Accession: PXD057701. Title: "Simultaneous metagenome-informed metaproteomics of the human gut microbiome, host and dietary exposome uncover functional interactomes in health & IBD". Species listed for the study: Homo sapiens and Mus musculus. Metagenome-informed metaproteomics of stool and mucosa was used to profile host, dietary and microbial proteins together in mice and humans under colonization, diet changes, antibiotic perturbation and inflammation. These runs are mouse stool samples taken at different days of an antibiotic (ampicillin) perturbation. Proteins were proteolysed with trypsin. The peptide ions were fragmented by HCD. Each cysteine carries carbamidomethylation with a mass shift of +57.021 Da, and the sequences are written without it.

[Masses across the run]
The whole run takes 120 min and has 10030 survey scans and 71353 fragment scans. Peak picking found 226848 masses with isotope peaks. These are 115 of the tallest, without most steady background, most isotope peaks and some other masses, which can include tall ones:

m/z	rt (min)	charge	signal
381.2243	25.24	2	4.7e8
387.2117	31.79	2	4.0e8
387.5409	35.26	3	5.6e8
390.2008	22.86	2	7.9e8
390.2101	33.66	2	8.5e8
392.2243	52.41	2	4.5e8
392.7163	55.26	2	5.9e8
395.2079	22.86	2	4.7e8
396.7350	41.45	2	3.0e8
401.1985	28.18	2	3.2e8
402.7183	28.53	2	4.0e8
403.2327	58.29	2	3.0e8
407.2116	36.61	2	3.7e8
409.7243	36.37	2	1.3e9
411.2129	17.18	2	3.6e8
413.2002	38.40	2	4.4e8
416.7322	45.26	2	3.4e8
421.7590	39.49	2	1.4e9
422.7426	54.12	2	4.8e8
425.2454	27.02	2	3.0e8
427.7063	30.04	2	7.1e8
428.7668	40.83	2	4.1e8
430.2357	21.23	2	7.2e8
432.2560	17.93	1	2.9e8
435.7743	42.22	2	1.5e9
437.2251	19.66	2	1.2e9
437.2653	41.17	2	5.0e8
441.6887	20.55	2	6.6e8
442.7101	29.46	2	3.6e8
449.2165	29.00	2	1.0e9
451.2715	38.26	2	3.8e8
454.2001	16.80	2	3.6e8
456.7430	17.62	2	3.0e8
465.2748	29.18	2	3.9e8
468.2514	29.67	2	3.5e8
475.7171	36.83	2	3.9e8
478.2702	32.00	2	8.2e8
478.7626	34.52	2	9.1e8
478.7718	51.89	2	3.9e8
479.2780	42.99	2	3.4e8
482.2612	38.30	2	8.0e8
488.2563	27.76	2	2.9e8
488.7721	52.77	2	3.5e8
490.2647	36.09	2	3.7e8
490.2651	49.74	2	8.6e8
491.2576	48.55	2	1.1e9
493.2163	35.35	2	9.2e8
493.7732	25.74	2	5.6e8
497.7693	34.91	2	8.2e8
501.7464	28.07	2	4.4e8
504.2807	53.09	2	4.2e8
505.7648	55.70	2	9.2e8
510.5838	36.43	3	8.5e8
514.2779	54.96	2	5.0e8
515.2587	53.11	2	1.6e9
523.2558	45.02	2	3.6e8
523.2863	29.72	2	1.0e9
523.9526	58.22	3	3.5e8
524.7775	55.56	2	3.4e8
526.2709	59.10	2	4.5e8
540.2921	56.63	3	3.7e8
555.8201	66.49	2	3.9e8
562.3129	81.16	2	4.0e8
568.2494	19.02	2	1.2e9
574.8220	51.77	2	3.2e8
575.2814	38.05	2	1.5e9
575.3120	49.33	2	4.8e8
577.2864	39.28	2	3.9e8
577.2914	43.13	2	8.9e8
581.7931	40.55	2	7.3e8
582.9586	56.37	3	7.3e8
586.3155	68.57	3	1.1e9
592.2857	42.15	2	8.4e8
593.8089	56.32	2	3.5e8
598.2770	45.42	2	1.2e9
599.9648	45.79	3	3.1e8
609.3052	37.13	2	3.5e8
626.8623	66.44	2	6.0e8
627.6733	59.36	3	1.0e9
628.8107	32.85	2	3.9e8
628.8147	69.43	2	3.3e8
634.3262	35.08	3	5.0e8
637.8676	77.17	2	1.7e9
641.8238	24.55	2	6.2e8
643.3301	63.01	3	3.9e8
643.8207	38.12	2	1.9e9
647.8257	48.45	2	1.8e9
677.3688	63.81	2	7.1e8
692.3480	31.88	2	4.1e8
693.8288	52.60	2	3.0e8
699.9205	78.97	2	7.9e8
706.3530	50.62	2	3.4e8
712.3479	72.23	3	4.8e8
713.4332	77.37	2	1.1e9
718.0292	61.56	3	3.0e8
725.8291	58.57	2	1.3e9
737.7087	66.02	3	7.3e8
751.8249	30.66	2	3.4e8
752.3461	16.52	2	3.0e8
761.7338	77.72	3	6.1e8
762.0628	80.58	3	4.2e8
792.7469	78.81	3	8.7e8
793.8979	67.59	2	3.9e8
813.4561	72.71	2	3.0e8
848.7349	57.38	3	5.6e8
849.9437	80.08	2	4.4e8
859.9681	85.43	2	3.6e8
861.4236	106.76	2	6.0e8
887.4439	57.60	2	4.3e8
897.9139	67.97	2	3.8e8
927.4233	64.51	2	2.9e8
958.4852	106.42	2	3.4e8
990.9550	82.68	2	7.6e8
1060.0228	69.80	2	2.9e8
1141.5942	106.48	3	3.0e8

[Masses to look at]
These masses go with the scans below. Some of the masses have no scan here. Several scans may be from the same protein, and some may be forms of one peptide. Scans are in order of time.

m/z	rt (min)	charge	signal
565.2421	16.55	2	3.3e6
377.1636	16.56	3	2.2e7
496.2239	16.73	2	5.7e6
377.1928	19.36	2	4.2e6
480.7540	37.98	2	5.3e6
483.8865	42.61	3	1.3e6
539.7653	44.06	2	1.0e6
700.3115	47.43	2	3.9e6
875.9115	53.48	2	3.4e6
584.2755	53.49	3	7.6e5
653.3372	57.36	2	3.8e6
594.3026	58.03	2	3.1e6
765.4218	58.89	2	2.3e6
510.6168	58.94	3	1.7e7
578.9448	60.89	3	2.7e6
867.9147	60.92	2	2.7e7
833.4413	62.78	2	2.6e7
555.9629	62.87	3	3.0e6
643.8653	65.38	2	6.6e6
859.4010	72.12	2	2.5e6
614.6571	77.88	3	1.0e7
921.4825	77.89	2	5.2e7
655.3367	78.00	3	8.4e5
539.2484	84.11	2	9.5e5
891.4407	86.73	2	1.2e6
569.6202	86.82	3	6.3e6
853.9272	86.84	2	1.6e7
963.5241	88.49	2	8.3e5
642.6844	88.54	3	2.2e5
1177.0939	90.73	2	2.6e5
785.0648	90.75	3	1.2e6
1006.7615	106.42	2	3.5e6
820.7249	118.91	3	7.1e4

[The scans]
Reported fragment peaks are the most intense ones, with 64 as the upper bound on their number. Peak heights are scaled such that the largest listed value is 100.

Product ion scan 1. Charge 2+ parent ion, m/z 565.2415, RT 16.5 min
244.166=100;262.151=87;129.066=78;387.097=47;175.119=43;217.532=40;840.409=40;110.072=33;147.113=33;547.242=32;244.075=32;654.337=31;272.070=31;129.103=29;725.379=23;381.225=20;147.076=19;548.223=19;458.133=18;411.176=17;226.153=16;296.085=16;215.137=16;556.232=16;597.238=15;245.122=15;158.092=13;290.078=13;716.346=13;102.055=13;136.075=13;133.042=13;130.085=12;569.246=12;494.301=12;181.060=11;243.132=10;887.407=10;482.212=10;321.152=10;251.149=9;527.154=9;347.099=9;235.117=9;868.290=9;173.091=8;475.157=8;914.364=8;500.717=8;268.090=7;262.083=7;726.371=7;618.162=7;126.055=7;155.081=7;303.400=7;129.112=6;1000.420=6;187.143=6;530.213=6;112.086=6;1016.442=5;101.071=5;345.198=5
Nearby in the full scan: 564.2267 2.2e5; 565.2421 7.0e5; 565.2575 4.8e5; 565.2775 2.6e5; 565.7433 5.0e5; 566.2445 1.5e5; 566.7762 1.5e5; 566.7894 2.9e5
Match: ECDACLHPK
Confidence in the match: near certain
Not ruled out: -
From: Alcohol dehydrogenase 6A (class V) (Adh6a, E9Q5Z6, Mus musculus)
Identified fragments: 147.113 = y(1)+, 244.166 = y(2)+, 381.225 = y(3)+, 494.301 = y(4)+, 654.337 = y(5)+, 725.379 = y(6)+, 840.409 = y(7)+, 1000.420 = y(8)+, 500.717 = y(8)++, 290.078 = b(2)+, 129.103 = y(1)-H2O+, 130.085 = y(1)-NH3+, 226.153 = y(2)-H2O+, 272.070 = b(2)-H2O+, 387.097 = b(3)-H2O+, 458.133 = b(4)-H2O+, 618.162 = b(5)-H2O+, 102.055 = a(1)+, 262.083 = a(2)+, 556.232 = parent-H2O++, 347.099 = int CDA, 110.072 = H immonium, 133.042 = C(cam) immonium

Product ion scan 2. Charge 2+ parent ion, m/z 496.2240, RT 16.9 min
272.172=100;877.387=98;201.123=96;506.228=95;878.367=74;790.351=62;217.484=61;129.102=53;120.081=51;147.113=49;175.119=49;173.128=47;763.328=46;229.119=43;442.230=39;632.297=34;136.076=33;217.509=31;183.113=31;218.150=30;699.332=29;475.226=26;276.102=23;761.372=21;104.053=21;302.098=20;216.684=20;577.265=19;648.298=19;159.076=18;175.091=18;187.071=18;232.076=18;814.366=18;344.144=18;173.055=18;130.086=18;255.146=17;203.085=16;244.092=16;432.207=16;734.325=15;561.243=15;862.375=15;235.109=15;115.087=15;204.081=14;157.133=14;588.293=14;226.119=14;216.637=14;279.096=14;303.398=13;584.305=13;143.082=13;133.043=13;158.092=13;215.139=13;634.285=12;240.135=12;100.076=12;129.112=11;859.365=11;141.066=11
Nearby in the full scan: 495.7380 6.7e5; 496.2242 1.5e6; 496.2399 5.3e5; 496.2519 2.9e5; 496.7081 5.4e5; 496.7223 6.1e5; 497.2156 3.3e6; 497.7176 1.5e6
Match: IDDAAPM(+15.99)DK
Confidence in the match: near certain
Not ruled out: -
From: Alcohol dehydrogenase 6A (class V) (Adh6a, E9Q5Z6, Mus musculus)
Identified fragments: 147.113 = y(1)+, 506.228 = y(4)+, 577.265 = y(5)+, 648.298 = y(6)+, 763.328 = y(7)+, 229.119 = b(2)+, 344.144 = b(3)+, 129.102 = y(1)-H2O+, 130.086 = y(1)-NH3+, 442.230 = y(4)-CH4SO+, 584.305 = y(6)-CH4SO+, 699.332 = y(7)-CH4SO+, 201.123 = a(2)+, 240.135 = int AAP, 302.098 = int DDA, 104.053 = M immonium

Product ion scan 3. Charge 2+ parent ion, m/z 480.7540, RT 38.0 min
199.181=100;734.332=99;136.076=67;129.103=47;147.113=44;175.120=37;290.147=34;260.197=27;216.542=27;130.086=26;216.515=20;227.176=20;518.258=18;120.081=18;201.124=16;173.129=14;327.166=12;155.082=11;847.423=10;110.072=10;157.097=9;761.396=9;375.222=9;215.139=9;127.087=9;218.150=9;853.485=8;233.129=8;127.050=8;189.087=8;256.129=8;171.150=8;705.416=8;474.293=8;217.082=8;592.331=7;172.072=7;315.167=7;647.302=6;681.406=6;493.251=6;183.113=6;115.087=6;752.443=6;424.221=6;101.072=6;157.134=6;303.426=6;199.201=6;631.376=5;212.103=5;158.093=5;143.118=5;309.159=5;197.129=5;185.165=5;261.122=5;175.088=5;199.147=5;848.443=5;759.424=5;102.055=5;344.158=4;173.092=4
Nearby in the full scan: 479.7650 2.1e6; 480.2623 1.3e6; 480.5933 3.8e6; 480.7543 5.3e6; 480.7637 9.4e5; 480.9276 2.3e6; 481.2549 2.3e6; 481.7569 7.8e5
Match: LISELDDR
Confidence in the match: very likely
Not ruled out: -
From: Serine protease inhibitor A3M (Serpina3m, Q03734, Mus musculus)
Identified fragments: 175.120 = y(1)+, 290.147 = y(2)+, 518.258 = y(4)+, 647.302 = y(5)+, 734.332 = y(6)+, 847.423 = y(7)+, 227.176 = b(2)+, 158.093 = y(1)-NH3+, 199.181 = a(2)+, 102.055 = E immonium

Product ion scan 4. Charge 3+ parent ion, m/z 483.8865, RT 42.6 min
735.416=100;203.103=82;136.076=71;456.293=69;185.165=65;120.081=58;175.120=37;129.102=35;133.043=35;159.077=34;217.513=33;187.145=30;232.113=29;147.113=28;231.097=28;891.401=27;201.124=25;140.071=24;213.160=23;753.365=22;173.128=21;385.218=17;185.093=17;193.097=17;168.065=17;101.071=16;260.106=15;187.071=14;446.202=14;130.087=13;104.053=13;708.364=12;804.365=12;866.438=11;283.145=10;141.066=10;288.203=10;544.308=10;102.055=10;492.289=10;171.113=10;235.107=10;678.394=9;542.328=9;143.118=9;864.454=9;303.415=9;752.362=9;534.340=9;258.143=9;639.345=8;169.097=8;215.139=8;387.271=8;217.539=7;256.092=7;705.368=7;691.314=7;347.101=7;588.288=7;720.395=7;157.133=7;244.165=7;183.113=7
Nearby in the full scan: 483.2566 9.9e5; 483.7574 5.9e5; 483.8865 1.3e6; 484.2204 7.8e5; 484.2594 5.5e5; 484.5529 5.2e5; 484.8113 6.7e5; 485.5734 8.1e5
Match: DACVISSEFHER
Confidence in the match: near certain
Not ruled out: -
From: Transmembrane 9 superfamily member 2 (Tm9sf2, P58021, Mus musculus)
Identified fragments: 175.120 = y(1)+, 588.288 = y(4)+, 804.365 = y(6)+, 891.401 = y(7)+, 446.202 = y(7)++, 187.071 = b(2)+, 347.101 = b(3)+, 159.077 = a(2)+, 102.055 = E immonium, 120.081 = F immonium, 133.043 = C(cam) immonium

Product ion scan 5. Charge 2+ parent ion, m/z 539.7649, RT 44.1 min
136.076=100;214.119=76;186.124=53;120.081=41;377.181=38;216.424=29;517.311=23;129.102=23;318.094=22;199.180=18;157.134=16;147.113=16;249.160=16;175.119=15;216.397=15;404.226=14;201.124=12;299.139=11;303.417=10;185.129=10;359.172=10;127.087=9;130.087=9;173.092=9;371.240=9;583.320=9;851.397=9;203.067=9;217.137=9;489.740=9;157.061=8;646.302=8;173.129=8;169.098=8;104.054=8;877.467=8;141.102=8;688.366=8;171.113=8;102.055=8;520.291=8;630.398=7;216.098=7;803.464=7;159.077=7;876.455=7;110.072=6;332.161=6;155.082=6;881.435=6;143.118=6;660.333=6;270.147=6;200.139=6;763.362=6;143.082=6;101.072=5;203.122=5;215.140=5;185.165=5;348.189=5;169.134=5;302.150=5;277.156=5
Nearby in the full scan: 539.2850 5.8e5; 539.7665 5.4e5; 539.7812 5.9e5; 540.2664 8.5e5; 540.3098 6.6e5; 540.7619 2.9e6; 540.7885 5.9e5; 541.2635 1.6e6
Match: SDDMLITAGR
Confidence in the match: very likely
Not ruled out: -
From: Aldehyde oxidase 4 (Aox4, Q3TYQ9, Mus musculus)
Identified fragments: 175.119 = y(1)+, 404.226 = y(4)+, 517.311 = y(5)+, 630.398 = y(6)+, 876.455 = y(8)+, 203.067 = b(2)+, 318.094 = b(3)+, 104.054 = M immonium

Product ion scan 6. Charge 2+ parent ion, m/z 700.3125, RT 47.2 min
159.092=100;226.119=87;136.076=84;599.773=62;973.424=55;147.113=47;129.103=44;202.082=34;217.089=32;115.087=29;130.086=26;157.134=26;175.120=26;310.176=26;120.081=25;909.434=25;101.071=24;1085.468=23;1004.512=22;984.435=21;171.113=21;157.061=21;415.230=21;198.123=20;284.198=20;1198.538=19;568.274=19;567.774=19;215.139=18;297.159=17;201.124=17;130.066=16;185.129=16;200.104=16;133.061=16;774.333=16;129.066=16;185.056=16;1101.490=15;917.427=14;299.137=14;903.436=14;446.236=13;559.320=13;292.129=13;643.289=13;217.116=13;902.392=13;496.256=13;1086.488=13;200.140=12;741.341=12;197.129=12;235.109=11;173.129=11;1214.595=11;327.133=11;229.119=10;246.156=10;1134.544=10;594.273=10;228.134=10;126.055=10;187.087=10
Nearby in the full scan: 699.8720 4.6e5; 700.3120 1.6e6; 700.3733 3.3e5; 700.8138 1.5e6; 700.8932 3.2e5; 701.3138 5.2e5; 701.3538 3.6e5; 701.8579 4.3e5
Match: SNPQAQMM(+15.99)WYK
Confidence in the match: very likely
Not ruled out: -
From: Transmembrane and immunoglobulin domain-containing protein 1 (Tmigd1, Q9D7L8, Mus musculus)
Identified fragments: 147.113 = y(1)+, 310.176 = y(2)+, 496.256 = y(3)+, 643.289 = y(4)+, 774.333 = y(5)+, 902.392 = y(6)+, 973.424 = y(7)+, 1101.490 = y(8)+, 1198.538 = y(9)+, 599.773 = y(9)++, 202.082 = b(2)+, 299.137 = b(3)+, 129.103 = y(1)-H2O+, 130.086 = y(1)-NH3+, 909.434 = y(7)-CH4SO+, 1134.544 = y(9)-CH4SO+, 567.774 = y(9)-CH4SO++, 185.056 = b(2)-NH3+, 101.071 = Q immonium, 136.076 = Y immonium, 159.092 = W immonium, 568.274 = y(9)-CH4SO++ isotope

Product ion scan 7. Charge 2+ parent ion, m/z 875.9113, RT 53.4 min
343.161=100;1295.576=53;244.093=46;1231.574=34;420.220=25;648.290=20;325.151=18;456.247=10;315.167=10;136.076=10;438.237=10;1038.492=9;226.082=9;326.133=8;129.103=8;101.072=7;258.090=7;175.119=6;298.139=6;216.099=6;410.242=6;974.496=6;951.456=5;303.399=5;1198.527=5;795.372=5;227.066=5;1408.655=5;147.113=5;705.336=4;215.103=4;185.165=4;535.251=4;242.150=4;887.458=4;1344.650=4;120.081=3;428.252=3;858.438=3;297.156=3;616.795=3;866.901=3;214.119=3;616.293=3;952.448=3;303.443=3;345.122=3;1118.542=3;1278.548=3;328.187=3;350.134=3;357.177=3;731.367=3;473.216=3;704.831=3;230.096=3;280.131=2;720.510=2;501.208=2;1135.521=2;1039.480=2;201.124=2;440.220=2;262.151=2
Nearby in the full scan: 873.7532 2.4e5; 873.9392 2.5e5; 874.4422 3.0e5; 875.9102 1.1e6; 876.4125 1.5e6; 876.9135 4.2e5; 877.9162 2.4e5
Match: QDVLPCSGVM(+15.99)LDGTSR
Confidence in the match: near certain
Not ruled out: -
From: Alcohol dehydrogenase 6A (class V) (Adh6a, E9Q5Z6, Mus musculus)
Identified fragments: 175.119 = y(1)+, 262.151 = y(2)+, 420.220 = y(4)+, 535.251 = y(5)+, 795.372 = y(7)+, 951.456 = y(9)+, 1038.492 = y(10)+, 1198.527 = y(11)+, 1295.576 = y(12)+, 648.290 = y(12)++, 1408.655 = y(13)+, 704.831 = y(13)++, 244.093 = b(2)+, 343.161 = b(3)+, 456.247 = b(4)+, 731.367 = y(7)-CH4SO+, 887.458 = y(9)-CH4SO+, 974.496 = y(10)-CH4SO+, 1231.574 = y(12)-CH4SO+, 1278.548 = y(12)-NH3+, 616.293 = y(12)-CH4SO++, 226.082 = b(2)-H2O+, 227.066 = b(2)-NH3+, 325.151 = b(3)-H2O+, 326.133 = b(3)-NH3+, 438.237 = b(4)-H2O+, 101.072 = a(1)+, 216.099 = a(2)+, 315.167 = a(3)+, 428.252 = a(4)+, 866.901 = parent-H2O++, 215.103 = int DV, 230.096 = int PC-CO, 258.090 = int PC, 328.187 = int DVL, 345.122 = int PCS, 616.795 = y(12)-CH4SO++ isotope, 705.336 = y(13)++ isotope

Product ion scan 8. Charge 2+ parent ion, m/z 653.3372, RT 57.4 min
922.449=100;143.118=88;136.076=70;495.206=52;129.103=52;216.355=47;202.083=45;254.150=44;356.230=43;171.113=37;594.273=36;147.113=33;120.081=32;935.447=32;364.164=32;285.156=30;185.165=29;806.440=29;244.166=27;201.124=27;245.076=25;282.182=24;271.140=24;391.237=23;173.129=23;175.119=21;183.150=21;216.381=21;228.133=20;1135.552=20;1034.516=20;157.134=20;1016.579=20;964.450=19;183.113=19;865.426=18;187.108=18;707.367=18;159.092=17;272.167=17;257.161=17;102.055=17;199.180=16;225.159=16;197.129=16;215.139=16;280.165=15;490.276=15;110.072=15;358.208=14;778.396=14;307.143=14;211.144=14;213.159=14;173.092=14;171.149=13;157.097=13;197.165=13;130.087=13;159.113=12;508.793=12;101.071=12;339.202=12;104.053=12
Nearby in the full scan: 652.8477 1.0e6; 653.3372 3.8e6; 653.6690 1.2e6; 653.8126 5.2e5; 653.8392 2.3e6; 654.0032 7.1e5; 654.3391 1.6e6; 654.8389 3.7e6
Match: GLGGVGSAIVMGCK
Confidence in the match: near certain
Not ruled out: -
From: Alcohol dehydrogenase 6A (class V) (Adh6a, E9Q5Z6, Mus musculus)
Identified fragments: 147.113 = y(1)+, 307.143 = y(2)+, 364.164 = y(3)+, 495.206 = y(4)+, 594.273 = y(5)+, 778.396 = y(7)+, 865.426 = y(8)+, 922.449 = y(9)+, 1135.552 = y(12)+, 171.113 = b(2)+, 228.133 = b(3)+, 285.156 = b(4)+, 129.103 = y(1)-H2O+, 130.087 = y(1)-NH3+, 143.118 = a(2)+, 257.161 = a(4)+, 271.140 = int GGVG, 104.053 = M immonium

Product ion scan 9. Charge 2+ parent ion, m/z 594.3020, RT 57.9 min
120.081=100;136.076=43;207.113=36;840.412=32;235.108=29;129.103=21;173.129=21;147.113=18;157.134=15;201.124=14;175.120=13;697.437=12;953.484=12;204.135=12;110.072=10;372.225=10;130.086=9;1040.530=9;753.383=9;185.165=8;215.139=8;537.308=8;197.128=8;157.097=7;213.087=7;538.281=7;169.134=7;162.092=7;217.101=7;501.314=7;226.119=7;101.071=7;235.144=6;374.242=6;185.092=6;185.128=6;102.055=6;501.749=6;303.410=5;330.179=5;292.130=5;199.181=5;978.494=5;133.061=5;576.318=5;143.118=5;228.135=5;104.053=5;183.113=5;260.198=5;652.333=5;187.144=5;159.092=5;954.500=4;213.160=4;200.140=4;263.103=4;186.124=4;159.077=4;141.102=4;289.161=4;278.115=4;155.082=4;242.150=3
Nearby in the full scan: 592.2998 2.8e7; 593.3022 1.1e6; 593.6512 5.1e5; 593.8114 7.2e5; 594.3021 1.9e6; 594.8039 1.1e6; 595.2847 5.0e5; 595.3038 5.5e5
Match: FSISTDYNLK
Confidence in the match: near certain
Not ruled out: -
From: Serine protease inhibitor A3M (Serpina3m, Q03734, Mus musculus)
Identified fragments: 147.113 = y(1)+, 260.198 = y(2)+, 374.242 = y(3)+, 537.308 = y(4)+, 652.333 = y(5)+, 753.383 = y(6)+, 840.412 = y(7)+, 1040.530 = y(9)+, 235.108 = b(2)+, 129.103 = y(1)-H2O+, 130.086 = y(1)-NH3+, 217.101 = b(2)-H2O+, 330.179 = b(3)-H2O+, 207.113 = a(2)+, 173.129 = int SI-CO, 183.113 = int SI-H2O, 200.140 = int NL-CO, 201.124 = int SI, 228.135 = int NL, 278.115 = int YN, 120.081 = F immonium, 136.076 = Y immonium

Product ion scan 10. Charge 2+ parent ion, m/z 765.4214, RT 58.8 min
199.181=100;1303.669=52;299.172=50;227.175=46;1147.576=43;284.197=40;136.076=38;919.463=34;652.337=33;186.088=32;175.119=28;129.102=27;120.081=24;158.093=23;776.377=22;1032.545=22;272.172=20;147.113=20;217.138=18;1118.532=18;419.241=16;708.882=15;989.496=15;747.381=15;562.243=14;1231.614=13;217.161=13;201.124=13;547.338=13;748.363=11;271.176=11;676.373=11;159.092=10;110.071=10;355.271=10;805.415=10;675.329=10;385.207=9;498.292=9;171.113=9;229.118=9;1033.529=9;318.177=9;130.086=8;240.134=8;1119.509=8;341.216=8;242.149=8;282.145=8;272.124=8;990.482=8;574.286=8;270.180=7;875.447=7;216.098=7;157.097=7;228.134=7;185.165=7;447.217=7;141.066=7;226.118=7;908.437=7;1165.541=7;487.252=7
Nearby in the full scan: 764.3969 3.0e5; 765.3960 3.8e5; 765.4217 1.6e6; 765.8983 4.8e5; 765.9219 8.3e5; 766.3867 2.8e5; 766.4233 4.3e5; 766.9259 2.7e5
Match: IIGVDINEEKFPR
Confidence in the match: near certain
Not ruled out: -
From: Alcohol dehydrogenase 6A (class V) (Adh6a, E9Q5Z6, Mus musculus)
Identified fragments: 175.119 = y(1)+, 272.172 = y(2)+, 419.241 = y(3)+, 547.338 = y(4)+, 676.373 = y(5)+, 805.415 = y(6)+, 919.463 = y(7)+, 1032.545 = y(8)+, 1147.576 = y(9)+, 574.286 = y(9)++, 1303.669 = y(11)+, 652.337 = y(11)++, 708.882 = y(12)++, 227.175 = b(2)+, 284.197 = b(3)+, 498.292 = b(5)+, 158.093 = y(1)-NH3+, 199.181 = a(2)+, 129.102 = int GV-CO, 157.097 = int GV, 171.113 = int IG, 201.124 = int DI-CO, 228.134 = int IN, 229.118 = int DI, 270.180 = int IGV, 272.124 = int GVD, 385.207 = int IGVD, 120.081 = F immonium

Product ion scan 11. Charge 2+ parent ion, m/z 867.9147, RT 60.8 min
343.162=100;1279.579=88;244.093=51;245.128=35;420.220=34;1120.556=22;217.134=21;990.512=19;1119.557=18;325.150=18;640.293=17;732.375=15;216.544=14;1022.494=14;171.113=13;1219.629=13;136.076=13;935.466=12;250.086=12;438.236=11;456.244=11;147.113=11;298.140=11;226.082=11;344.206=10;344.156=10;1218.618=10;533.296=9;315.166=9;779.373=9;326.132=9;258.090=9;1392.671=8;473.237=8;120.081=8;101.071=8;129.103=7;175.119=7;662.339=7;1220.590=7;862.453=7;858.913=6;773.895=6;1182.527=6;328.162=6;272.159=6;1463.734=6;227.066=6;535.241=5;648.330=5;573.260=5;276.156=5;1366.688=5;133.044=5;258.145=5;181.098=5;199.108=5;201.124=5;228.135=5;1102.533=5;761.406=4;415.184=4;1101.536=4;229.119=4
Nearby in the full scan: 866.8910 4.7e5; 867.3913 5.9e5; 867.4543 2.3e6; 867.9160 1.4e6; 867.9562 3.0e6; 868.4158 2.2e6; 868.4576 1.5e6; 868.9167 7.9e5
Compared with scan 7, this peptide measures about 15.99 Da lighter. The peaks in common include that scan's b(2)+, b(3)+, b(4)+, y(1)+ and y(4)+. Shifted by that mass: that scan's y(7)+ to 779.373, y(9)+ to 935.466, y(10)+ to 1022.494, y(11)+ to 1182.527, y(12)+ to 1279.579.
Match: QDVLPCSGVMLDGTSR
Confidence in the match: near certain
Not ruled out: -
From: Alcohol dehydrogenase 6A (class V) (Adh6a, E9Q5Z6, Mus musculus)
Identified fragments: 175.119 = y(1)+, 420.220 = y(4)+, 648.330 = y(6)+, 779.373 = y(7)+, 935.466 = y(9)+, 1022.494 = y(10)+, 1182.527 = y(11)+, 1279.579 = y(12)+, 640.293 = y(12)++, 1392.671 = y(13)+, 244.093 = b(2)+, 343.162 = b(3)+, 456.244 = b(4)+, 226.082 = b(2)-H2O+, 227.066 = b(2)-NH3+, 325.150 = b(3)-H2O+, 326.132 = b(3)-NH3+, 438.236 = b(4)-H2O+, 101.071 = a(1)+, 315.166 = a(3)+, 858.913 = parent-H2O++, 201.124 = int LD-CO, 229.119 = int LD, 258.090 = int PC, 133.044 = C(cam) immonium

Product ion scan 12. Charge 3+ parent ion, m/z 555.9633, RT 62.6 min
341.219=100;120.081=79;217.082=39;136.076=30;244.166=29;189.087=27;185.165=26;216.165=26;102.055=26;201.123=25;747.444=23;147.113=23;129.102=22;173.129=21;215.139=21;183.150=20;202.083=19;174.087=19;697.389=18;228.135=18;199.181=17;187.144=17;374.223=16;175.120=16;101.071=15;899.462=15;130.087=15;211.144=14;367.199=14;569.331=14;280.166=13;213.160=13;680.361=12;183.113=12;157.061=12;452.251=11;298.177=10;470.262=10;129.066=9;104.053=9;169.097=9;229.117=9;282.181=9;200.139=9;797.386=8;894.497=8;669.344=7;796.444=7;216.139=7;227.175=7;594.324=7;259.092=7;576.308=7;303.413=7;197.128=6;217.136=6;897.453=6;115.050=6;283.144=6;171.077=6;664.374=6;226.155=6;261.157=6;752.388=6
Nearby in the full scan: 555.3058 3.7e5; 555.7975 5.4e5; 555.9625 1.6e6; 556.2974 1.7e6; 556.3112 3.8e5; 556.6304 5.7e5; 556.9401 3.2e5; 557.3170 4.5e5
Match: NSPLSIEEVQVEPPK
Confidence in the match: near certain
Not ruled out: -
From: Alcohol dehydrogenase 6A (class V) (Adh6a, E9Q5Z6, Mus musculus)
Identified fragments: 147.113 = y(1)+, 244.166 = y(2)+, 341.219 = y(3)+, 470.262 = y(4)+, 569.331 = y(5)+, 697.389 = y(6)+, 202.083 = b(2)+, 129.102 = y(1)-H2O+, 130.087 = y(1)-NH3+, 226.155 = y(2)-H2O+, 452.251 = y(4)-H2O+, 680.361 = y(6)-NH3+, 594.324 = b(6)-H2O+, 174.087 = a(2)+, 280.166 = int SPL-H2O, 298.177 = int SPL, 669.344 = int PLSIEE, 101.071 = Q immonium, 102.055 = E immonium

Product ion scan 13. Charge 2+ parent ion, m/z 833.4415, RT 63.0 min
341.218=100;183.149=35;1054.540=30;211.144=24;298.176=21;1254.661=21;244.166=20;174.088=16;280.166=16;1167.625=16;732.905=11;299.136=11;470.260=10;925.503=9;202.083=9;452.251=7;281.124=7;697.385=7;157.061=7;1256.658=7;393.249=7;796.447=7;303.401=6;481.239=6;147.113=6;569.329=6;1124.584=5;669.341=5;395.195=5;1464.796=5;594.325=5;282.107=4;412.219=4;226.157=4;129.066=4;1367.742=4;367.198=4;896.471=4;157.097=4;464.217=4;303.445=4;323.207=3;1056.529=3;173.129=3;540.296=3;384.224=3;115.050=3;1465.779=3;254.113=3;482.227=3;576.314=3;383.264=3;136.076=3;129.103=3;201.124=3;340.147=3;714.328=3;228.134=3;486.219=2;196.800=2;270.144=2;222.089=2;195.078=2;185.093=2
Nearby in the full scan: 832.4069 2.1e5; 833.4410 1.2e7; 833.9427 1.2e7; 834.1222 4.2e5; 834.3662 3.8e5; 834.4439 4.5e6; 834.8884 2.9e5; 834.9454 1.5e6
The same neutral mass as scan 12, at another charge and at about the same time. Recurring here: that scan's b(2)+, y(1)+, y(2)+, y(3)+, y(4)+, y(5)+ and y(6)+.
Match: NSPLSIEEVQVEPPK
Confidence in the match: near certain
Not ruled out: -
From: Alcohol dehydrogenase 6A (class V) (Adh6a, E9Q5Z6, Mus musculus)
Identified fragments: 147.113 = y(1)+, 244.166 = y(2)+, 341.218 = y(3)+, 470.260 = y(4)+, 569.329 = y(5)+, 697.385 = y(6)+, 925.503 = y(8)+, 1054.540 = y(9)+, 1167.625 = y(10)+, 1254.661 = y(11)+, 1367.742 = y(12)+, 1464.796 = y(13)+, 732.905 = y(13)++, 202.083 = b(2)+, 299.136 = b(3)+, 412.219 = b(4)+, 129.103 = y(1)-H2O+, 226.157 = y(2)-H2O+, 323.207 = y(3)-H2O+, 452.251 = y(4)-H2O+, 281.124 = b(3)-H2O+, 282.107 = b(3)-NH3+, 395.195 = b(4)-NH3+, 481.239 = b(5)-H2O+, 482.227 = b(5)-NH3+, 594.325 = b(6)-H2O+, 174.088 = a(2)+, 384.224 = a(4)+, 157.097 = int SP-CO, 173.129 = int LS-CO, 183.149 = int PL-CO, 185.093 = int SP, 201.124 = int LS, 211.144 = int PL, 228.134 = int VQ, 280.166 = int SPL-H2O, 298.176 = int SPL, 486.219 = int EEVQ, 669.341 = int PLSIEE

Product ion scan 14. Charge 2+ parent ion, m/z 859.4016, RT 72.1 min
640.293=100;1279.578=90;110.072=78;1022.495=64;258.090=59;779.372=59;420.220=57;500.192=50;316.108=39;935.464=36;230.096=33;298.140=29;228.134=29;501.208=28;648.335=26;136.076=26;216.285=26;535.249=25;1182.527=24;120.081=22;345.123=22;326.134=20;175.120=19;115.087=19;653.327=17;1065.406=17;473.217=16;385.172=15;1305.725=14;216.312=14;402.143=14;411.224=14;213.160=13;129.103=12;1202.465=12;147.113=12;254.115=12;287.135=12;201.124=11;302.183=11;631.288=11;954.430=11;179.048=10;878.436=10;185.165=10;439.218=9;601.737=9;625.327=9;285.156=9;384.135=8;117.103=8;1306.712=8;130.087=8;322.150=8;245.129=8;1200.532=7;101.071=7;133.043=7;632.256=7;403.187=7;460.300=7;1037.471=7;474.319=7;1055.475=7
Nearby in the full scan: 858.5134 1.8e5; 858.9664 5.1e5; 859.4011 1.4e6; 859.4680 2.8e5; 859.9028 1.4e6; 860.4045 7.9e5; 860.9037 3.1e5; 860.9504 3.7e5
Compared with scan 11, this peptide measures about 17.03 Da lighter. Recurring here: scan 11's y(4)+, y(6)+, y(7)+, y(9)+, y(10)+, y(11)+, y(12)+ and y(12)++. Shifted by that mass: that scan's b(3)+ to 326.134, b(4)+ to 439.218.
Match: (-17.03)-QDVLPCSGVMLDGTSR
Confidence in the match: near certain
Not ruled out: -
From: Alcohol dehydrogenase 6A (class V) (Adh6a, E9Q5Z6, Mus musculus)
Identified fragments: 175.120 = y(1)+, 420.220 = y(4)+, 535.249 = y(5)+, 648.335 = y(6)+, 779.372 = y(7)+, 878.436 = y(8)+, 935.464 = y(9)+, 1022.495 = y(10)+, 1182.527 = y(11)+, 1279.578 = y(12)+, 640.293 = y(12)++, 326.134 = b(3)+, 439.218 = b(4)+, 631.288 = y(12)-H2O++, 298.140 = a(3)+, 411.224 = a(4)+, 185.165 = int VL-CO, 213.160 = int VL, 230.096 = int PC-CO, 258.090 = int PC, 345.123 = int PCS, 402.143 = int PCSG, 632.256 = int PCSGVM, 101.071 = Q immonium, 133.043 = C(cam) immonium

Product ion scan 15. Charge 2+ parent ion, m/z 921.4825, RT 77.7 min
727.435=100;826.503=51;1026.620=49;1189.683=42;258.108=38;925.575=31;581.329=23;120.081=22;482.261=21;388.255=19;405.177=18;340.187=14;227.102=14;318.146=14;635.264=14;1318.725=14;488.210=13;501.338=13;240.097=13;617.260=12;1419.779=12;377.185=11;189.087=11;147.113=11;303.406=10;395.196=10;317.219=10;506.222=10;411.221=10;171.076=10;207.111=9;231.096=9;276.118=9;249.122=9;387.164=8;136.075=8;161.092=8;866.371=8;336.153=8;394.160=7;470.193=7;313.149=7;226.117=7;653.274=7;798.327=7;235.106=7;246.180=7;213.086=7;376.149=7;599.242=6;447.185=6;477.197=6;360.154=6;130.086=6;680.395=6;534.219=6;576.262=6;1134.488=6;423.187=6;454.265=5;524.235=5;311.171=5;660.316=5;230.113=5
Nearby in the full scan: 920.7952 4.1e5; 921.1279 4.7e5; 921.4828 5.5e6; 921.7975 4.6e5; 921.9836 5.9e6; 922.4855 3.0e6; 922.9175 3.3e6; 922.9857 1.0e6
Match: TSSFTEYTVVPEIAAVK
Confidence in the match: near certain
Not ruled out: -
From: Alcohol dehydrogenase 6A (class V) (Adh6a, E9Q5Z6, Mus musculus)
Identified fragments: 147.113 = y(1)+, 246.180 = y(2)+, 317.219 = y(3)+, 388.255 = y(4)+, 501.338 = y(5)+, 727.435 = y(7)+, 826.503 = y(8)+, 925.575 = y(9)+, 1026.620 = y(10)+, 1189.683 = y(11)+, 1318.725 = y(12)+, 1419.779 = y(13)+, 189.087 = b(2)+, 276.118 = b(3)+, 423.187 = b(4)+, 524.235 = b(5)+, 653.274 = b(6)+, 130.086 = y(1)-NH3+, 171.076 = b(2)-H2O+, 258.108 = b(3)-H2O+, 405.177 = b(4)-H2O+, 506.222 = b(5)-H2O+, 635.264 = b(6)-H2O+, 798.327 = b(7)-H2O+, 161.092 = a(2)+, 207.111 = int SF-CO, 213.086 = int TE-H2O, 227.102 = int PE, 231.096 = int TE, 235.106 = int SF, 249.122 = int FT, 318.146 = int SFT-H2O, 336.153 = int SFT, 340.187 = int PEI, 376.149 = int TEY-H2O, 394.160 = int TEY, 411.221 = int PEIA, 482.261 = int PEIAA, 581.329 = int PEIAAV, 120.081 = F immonium, 136.075 = Y immonium

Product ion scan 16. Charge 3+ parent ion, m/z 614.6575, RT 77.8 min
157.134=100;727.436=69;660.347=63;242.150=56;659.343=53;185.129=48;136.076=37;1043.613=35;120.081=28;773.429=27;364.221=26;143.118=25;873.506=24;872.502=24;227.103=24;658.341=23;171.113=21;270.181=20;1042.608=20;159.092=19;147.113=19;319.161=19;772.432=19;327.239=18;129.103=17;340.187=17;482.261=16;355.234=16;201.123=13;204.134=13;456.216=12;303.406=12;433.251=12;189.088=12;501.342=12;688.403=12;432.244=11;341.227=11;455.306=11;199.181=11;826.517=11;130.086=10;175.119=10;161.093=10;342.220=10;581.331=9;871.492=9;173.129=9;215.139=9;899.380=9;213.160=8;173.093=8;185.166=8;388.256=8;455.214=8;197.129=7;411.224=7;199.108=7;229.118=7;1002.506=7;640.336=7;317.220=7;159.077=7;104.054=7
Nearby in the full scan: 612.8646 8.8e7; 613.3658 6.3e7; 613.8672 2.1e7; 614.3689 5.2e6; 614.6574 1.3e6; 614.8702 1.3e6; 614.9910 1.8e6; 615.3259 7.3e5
The same neutral mass as scan 15, in a different charge state and at about the same time. Shared peaks include that scan's b(2)+, y(1)+, y(3)+, y(4)+, y(5)+ and y(7)+.
Match: TSSFTEYTVVPEIAAVK
Confidence in the match: very likely
Not ruled out: -
From: Alcohol dehydrogenase 6A (class V) (Adh6a, E9Q5Z6, Mus musculus)
Identified fragments: 147.113 = y(1)+, 317.220 = y(3)+, 388.256 = y(4)+, 501.342 = y(5)+, 727.436 = y(7)+, 364.221 = y(7)++, 189.088 = b(2)+, 129.103 = y(1)-H2O+, 130.086 = y(1)-NH3+, 899.380 = b(8)-H2O+, 161.093 = a(2)+, 242.150 = int AAV, 340.187 = int PEI, 355.234 = int IAAV, 411.224 = int PEIA, 482.261 = int PEIAA, 581.331 = int PEIAAV, 120.081 = F immonium, 136.076 = Y immonium

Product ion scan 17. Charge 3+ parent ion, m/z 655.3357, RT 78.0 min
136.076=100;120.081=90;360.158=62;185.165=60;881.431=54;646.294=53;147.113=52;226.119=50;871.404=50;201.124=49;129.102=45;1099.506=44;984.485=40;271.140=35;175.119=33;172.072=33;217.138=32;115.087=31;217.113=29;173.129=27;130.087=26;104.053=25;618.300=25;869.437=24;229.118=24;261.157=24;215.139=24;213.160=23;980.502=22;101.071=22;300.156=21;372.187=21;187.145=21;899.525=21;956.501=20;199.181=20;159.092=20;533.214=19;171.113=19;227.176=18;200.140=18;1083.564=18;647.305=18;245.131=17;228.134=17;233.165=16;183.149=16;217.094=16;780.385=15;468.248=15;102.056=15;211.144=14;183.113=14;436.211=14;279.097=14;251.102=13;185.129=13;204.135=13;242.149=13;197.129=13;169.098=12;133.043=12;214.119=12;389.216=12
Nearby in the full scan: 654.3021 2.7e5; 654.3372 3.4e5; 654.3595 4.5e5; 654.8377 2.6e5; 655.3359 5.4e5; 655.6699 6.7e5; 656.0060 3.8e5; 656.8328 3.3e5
Match: TRDCIPQIVTDYLQNK
Confidence in the match: near certain
Not ruled out: -
From: Alcohol dehydrogenase 6A (class V) (Adh6a, E9Q5Z6, Mus musculus)
Identified fragments: 147.113 = y(1)+, 261.157 = y(2)+, 389.216 = y(3)+, 780.385 = y(6)+, 881.431 = y(7)+, 980.502 = y(8)+, 533.214 = b(4)+, 646.294 = b(5)+, 871.404 = b(7)+, 436.211 = b(7)++, 984.485 = b(8)+, 1083.564 = b(9)+, 129.102 = y(1)-H2O+, 130.087 = y(1)-NH3+, 372.187 = y(3)-NH3+, 618.300 = a(5)+, 956.501 = a(8)+, 101.071 = Q immonium, 133.043 = C(cam) immonium, 136.076 = Y immonium

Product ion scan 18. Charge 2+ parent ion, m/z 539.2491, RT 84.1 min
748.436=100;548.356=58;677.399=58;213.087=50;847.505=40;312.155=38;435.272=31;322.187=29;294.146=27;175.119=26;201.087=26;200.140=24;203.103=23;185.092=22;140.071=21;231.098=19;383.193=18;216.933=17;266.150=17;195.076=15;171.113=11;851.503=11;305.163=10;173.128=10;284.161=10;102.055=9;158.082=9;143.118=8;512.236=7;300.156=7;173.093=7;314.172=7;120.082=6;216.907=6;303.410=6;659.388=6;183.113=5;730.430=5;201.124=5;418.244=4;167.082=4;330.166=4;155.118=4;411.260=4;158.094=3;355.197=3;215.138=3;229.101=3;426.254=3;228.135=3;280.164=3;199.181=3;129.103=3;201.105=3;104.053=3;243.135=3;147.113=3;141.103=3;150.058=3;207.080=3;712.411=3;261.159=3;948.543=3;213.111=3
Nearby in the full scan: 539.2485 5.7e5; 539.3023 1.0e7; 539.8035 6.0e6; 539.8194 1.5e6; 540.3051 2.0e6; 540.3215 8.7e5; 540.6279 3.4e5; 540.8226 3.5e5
Match: unassigned

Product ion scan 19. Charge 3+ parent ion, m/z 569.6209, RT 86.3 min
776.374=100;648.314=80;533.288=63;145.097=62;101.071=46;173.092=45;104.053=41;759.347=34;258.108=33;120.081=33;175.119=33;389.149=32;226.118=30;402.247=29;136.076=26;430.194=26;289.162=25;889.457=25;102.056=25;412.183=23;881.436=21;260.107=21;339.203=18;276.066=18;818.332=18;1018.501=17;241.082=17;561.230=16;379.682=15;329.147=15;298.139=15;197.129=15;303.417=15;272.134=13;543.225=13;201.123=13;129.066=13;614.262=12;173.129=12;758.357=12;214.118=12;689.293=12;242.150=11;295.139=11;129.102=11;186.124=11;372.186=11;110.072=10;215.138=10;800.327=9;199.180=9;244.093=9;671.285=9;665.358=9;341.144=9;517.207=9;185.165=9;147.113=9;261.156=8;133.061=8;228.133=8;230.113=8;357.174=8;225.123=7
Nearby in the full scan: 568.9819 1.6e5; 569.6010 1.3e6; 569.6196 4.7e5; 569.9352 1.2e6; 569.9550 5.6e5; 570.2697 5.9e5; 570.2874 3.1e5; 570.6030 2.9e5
Compared with scan 17, this peptide measures about 257.14 Da lighter. The peaks in common include scan 17's y(1)+, y(2)+ and y(7)+. Moved by the same mass: that scan's b(4)+ to 276.066 (b(2)+ here), b(5)+ to 389.149 (b(3)+ here), b(7)+ to 614.262 (b(5)+ here).
Match: DCIPQIVTDYLQNK
Confidence in the match: very likely
Not ruled out: -
From: Alcohol dehydrogenase 6A (class V) (Adh6a, E9Q5Z6, Mus musculus)
Identified fragments: 147.113 = y(1)+, 261.156 = y(2)+, 665.358 = y(5)+, 881.436 = y(7)+, 276.066 = b(2)+, 389.149 = b(3)+, 614.262 = b(5)+, 129.102 = y(1)-H2O+, 372.186 = y(3)-NH3+, 101.071 = Q immonium, 136.076 = Y immonium

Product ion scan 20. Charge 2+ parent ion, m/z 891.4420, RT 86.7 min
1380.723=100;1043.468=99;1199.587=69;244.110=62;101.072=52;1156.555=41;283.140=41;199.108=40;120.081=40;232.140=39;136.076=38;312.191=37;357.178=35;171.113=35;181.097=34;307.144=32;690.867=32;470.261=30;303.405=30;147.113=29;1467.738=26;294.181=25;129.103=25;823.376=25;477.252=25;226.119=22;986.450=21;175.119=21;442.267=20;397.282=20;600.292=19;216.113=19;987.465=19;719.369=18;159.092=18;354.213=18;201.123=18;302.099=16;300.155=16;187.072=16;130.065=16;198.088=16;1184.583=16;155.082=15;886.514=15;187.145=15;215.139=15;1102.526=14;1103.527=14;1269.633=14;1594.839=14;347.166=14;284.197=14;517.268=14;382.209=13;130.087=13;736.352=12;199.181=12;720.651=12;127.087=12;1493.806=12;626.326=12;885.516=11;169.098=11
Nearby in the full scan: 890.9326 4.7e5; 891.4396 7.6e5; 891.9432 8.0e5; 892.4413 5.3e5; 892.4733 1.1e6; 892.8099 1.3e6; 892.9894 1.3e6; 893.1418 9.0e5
Match: GWAPTLIGYSMQGLCK
Confidence in the match: near certain
Not ruled out: -
From: Solute carrier family 25 member 3 (Slc25a3, Q8VEM8, Mus musculus)
Identified fragments: 147.113 = y(1)+, 307.144 = y(2)+, 477.252 = y(4)+, 736.352 = y(6)+, 823.376 = y(7)+, 986.450 = y(8)+, 1043.468 = y(9)+, 1156.555 = y(10)+, 1269.633 = y(11)+, 1467.738 = y(13)+, 244.110 = b(2)+, 626.326 = b(6)+, 129.103 = y(1)-H2O+, 130.087 = y(1)-NH3+, 216.113 = a(2)+, 284.197 = int LIG, 294.181 = int PTL-H2O, 312.191 = int PTL, 101.072 = Q immonium, 136.076 = Y immonium, 159.092 = W immonium

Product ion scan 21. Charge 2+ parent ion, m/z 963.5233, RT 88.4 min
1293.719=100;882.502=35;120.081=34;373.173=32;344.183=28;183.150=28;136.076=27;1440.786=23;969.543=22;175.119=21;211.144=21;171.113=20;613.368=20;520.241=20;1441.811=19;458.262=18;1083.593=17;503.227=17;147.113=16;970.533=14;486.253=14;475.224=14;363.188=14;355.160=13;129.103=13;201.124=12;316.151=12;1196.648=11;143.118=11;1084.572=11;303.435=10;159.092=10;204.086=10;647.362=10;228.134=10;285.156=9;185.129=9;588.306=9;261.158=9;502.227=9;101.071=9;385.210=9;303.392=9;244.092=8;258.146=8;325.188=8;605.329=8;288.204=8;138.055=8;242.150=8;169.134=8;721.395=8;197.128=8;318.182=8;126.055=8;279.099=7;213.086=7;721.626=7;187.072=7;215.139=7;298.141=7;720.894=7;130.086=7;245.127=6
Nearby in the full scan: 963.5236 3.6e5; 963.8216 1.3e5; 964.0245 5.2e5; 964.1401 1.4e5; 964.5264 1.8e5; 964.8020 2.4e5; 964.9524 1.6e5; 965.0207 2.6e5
Match: GLSDIFPLNSPATPEVIR
Confidence in the match: near certain
Not ruled out: -
From: Aldehyde oxidase 4 (Aox4, Q3TYQ9, Mus musculus)
Identified fragments: 175.119 = y(1)+, 288.204 = y(2)+, 613.368 = y(5)+, 882.502 = y(8)+, 969.543 = y(9)+, 1083.593 = y(10)+, 1196.648 = y(11)+, 1293.719 = y(12)+, 647.362 = y(12)++, 1440.786 = y(13)+, 720.894 = y(13)++, 171.113 = b(2)+, 258.146 = b(3)+, 373.173 = b(4)+, 486.253 = b(5)+, 355.160 = b(4)-H2O+, 143.118 = a(2)+, 458.262 = a(5)+, 183.150 = int PL-CO, 201.124 = int LS, 211.144 = int PL, 228.134 = int LN, 245.127 = int FP, 261.158 = int IF, 298.141 = int LSD-H2O, 316.151 = int LSD, 325.188 = int PLN, 120.081 = F immonium, 721.395 = y(13)++ isotope

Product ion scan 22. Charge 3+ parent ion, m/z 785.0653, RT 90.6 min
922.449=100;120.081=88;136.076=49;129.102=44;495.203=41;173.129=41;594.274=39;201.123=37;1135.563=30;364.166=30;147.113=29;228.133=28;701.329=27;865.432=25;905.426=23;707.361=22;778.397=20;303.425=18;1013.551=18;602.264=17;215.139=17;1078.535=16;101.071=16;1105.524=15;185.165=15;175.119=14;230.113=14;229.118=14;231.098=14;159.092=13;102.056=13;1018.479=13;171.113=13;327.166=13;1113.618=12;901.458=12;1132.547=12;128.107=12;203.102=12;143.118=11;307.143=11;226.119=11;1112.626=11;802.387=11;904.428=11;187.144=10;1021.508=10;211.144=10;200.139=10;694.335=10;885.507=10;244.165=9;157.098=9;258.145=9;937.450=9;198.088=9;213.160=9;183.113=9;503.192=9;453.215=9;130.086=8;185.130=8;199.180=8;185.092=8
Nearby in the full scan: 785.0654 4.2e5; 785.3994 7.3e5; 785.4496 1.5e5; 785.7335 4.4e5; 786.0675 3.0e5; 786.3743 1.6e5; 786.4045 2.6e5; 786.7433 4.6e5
Relative to scan 8, the neutral mass is about 1047.51 Da heavier. The peaks in common include that scan's y(2)+, y(3)+, y(4)+, y(5)+, y(7)+, y(8)+, y(9)+ and y(12)+.
Match: VTPGSTCVVFGLGGVGSAIVMGCK
Confidence in the match: near certain
Not ruled out: -
From: Alcohol dehydrogenase 6A (class V) (Adh6a, E9Q5Z6, Mus musculus)
Identified fragments: 147.113 = y(1)+, 307.143 = y(2)+, 364.166 = y(3)+, 495.203 = y(4)+, 594.274 = y(5)+, 707.361 = y(6)+, 778.397 = y(7)+, 865.432 = y(8)+, 922.449 = y(9)+, 1021.508 = y(10)+, 1078.535 = y(11)+, 1135.563 = y(12)+, 201.123 = b(2)+, 802.387 = b(8)+, 901.458 = b(9)+, 1105.524 = b(11)+, 129.102 = y(1)-H2O+, 130.086 = y(1)-NH3+, 904.428 = y(9)-H2O+, 905.426 = y(9)-NH3+, 453.215 = y(9)-NH3++, 183.113 = b(2)-H2O+, 173.129 = a(2)+, 143.118 = int GL-CO, 157.098 = int GV, 171.113 = int GL, 185.130 = int AI, 185.165 = int IV-CO, 213.160 = int IV, 228.133 = int GLG, 503.192 = int PGSTC, 602.264 = int PGSTCV, 120.081 = F immonium

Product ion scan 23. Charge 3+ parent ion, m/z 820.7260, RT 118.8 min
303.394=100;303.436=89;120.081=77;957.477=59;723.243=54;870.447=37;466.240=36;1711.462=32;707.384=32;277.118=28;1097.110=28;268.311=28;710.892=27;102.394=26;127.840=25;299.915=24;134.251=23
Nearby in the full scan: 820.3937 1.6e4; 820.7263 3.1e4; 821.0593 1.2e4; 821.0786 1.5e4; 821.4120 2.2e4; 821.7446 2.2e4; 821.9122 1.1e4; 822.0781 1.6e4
Match: FESFFLSSTEAQQSYLQGFSR as its M+1 isotope
Confidence in the match: very likely
Not ruled out: -
Identified fragments: 466.240 = y(4)+, 707.384 = y(6)+, 870.447 = y(7)+, 957.477 = y(8)+, 277.118 = b(2)+, 120.081 = F immonium

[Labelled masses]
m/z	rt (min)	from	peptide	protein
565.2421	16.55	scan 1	ECDACLHPK	Adh6a
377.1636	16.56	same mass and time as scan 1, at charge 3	ECDACLHPK	Adh6a
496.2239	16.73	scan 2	IDDAAPM(+15.99)DK	Adh6a
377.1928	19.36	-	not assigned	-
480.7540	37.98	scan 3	LISELDDR	Serpina3m
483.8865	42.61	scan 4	DACVISSEFHER	Tm9sf2
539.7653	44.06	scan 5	SDDMLITAGR	Aox4
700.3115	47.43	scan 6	SNPQAQMM(+15.99)WYK	Tmigd1
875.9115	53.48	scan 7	QDVLPCSGVM(+15.99)LDGTSR	Adh6a
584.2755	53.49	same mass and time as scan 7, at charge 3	QDVLPCSGVM(+15.99)LDGTSR	Adh6a
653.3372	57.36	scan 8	GLGGVGSAIVMGCK	Adh6a
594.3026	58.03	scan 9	FSISTDYNLK	Serpina3m
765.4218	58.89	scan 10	IIGVDINEEKFPR	Adh6a
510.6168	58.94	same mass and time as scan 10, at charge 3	IIGVDINEEKFPR	Adh6a
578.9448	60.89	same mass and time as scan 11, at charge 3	QDVLPCSGVMLDGTSR	Adh6a
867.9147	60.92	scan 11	QDVLPCSGVMLDGTSR	Adh6a
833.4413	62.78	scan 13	NSPLSIEEVQVEPPK	Adh6a
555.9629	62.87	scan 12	NSPLSIEEVQVEPPK	Adh6a
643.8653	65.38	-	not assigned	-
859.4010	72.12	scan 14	(-17.03)-QDVLPCSGVMLDGTSR	Adh6a
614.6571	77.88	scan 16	TSSFTEYTVVPEIAAVK	Adh6a
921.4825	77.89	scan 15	TSSFTEYTVVPEIAAVK	Adh6a
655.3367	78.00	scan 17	TRDCIPQIVTDYLQNK	Adh6a
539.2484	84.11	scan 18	not assigned	-
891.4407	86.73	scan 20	GWAPTLIGYSMQGLCK	Slc25a3
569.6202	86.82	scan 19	DCIPQIVTDYLQNK	Adh6a
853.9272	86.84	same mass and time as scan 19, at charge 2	DCIPQIVTDYLQNK	Adh6a
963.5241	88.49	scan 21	GLSDIFPLNSPATPEVIR	Aox4
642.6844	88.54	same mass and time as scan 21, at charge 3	GLSDIFPLNSPATPEVIR	Aox4
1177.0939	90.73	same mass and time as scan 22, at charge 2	VTPGSTCVVFGLGGVGSAIVMGCK	Adh6a
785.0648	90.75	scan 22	VTPGSTCVVFGLGGVGSAIVMGCK	Adh6a
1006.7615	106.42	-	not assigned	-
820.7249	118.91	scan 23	FESFFLSSTEAQQSYLQGFSR as its M+1 isotope	-

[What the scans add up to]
- Scans 1, 2, 7, 8, 10, 11, 12, 13, 14, 15, 16, 17, 19 and 22: 10 peptides of Alcohol dehydrogenase 6A (class V) (Adh6a, E9Q5Z6, Mus musculus). These scans cover residues 19-33, 100-108, 115-130, 144-169, 190-213, 220-232 and 325-340 of its 375 residues.
- Scans 3 and 9: 2 peptides of Serine protease inhibitor A3M (Serpina3m, Q03734, Mus musculus). These scans cover residues 193-200 and 314-323 of its 418 residues.
- Scans 5 and 21: 2 peptides of Aldehyde oxidase 4 (Aox4, Q3TYQ9, Mus musculus). These scans cover residues 837-846 and 1292-1309 of its 1336 residues.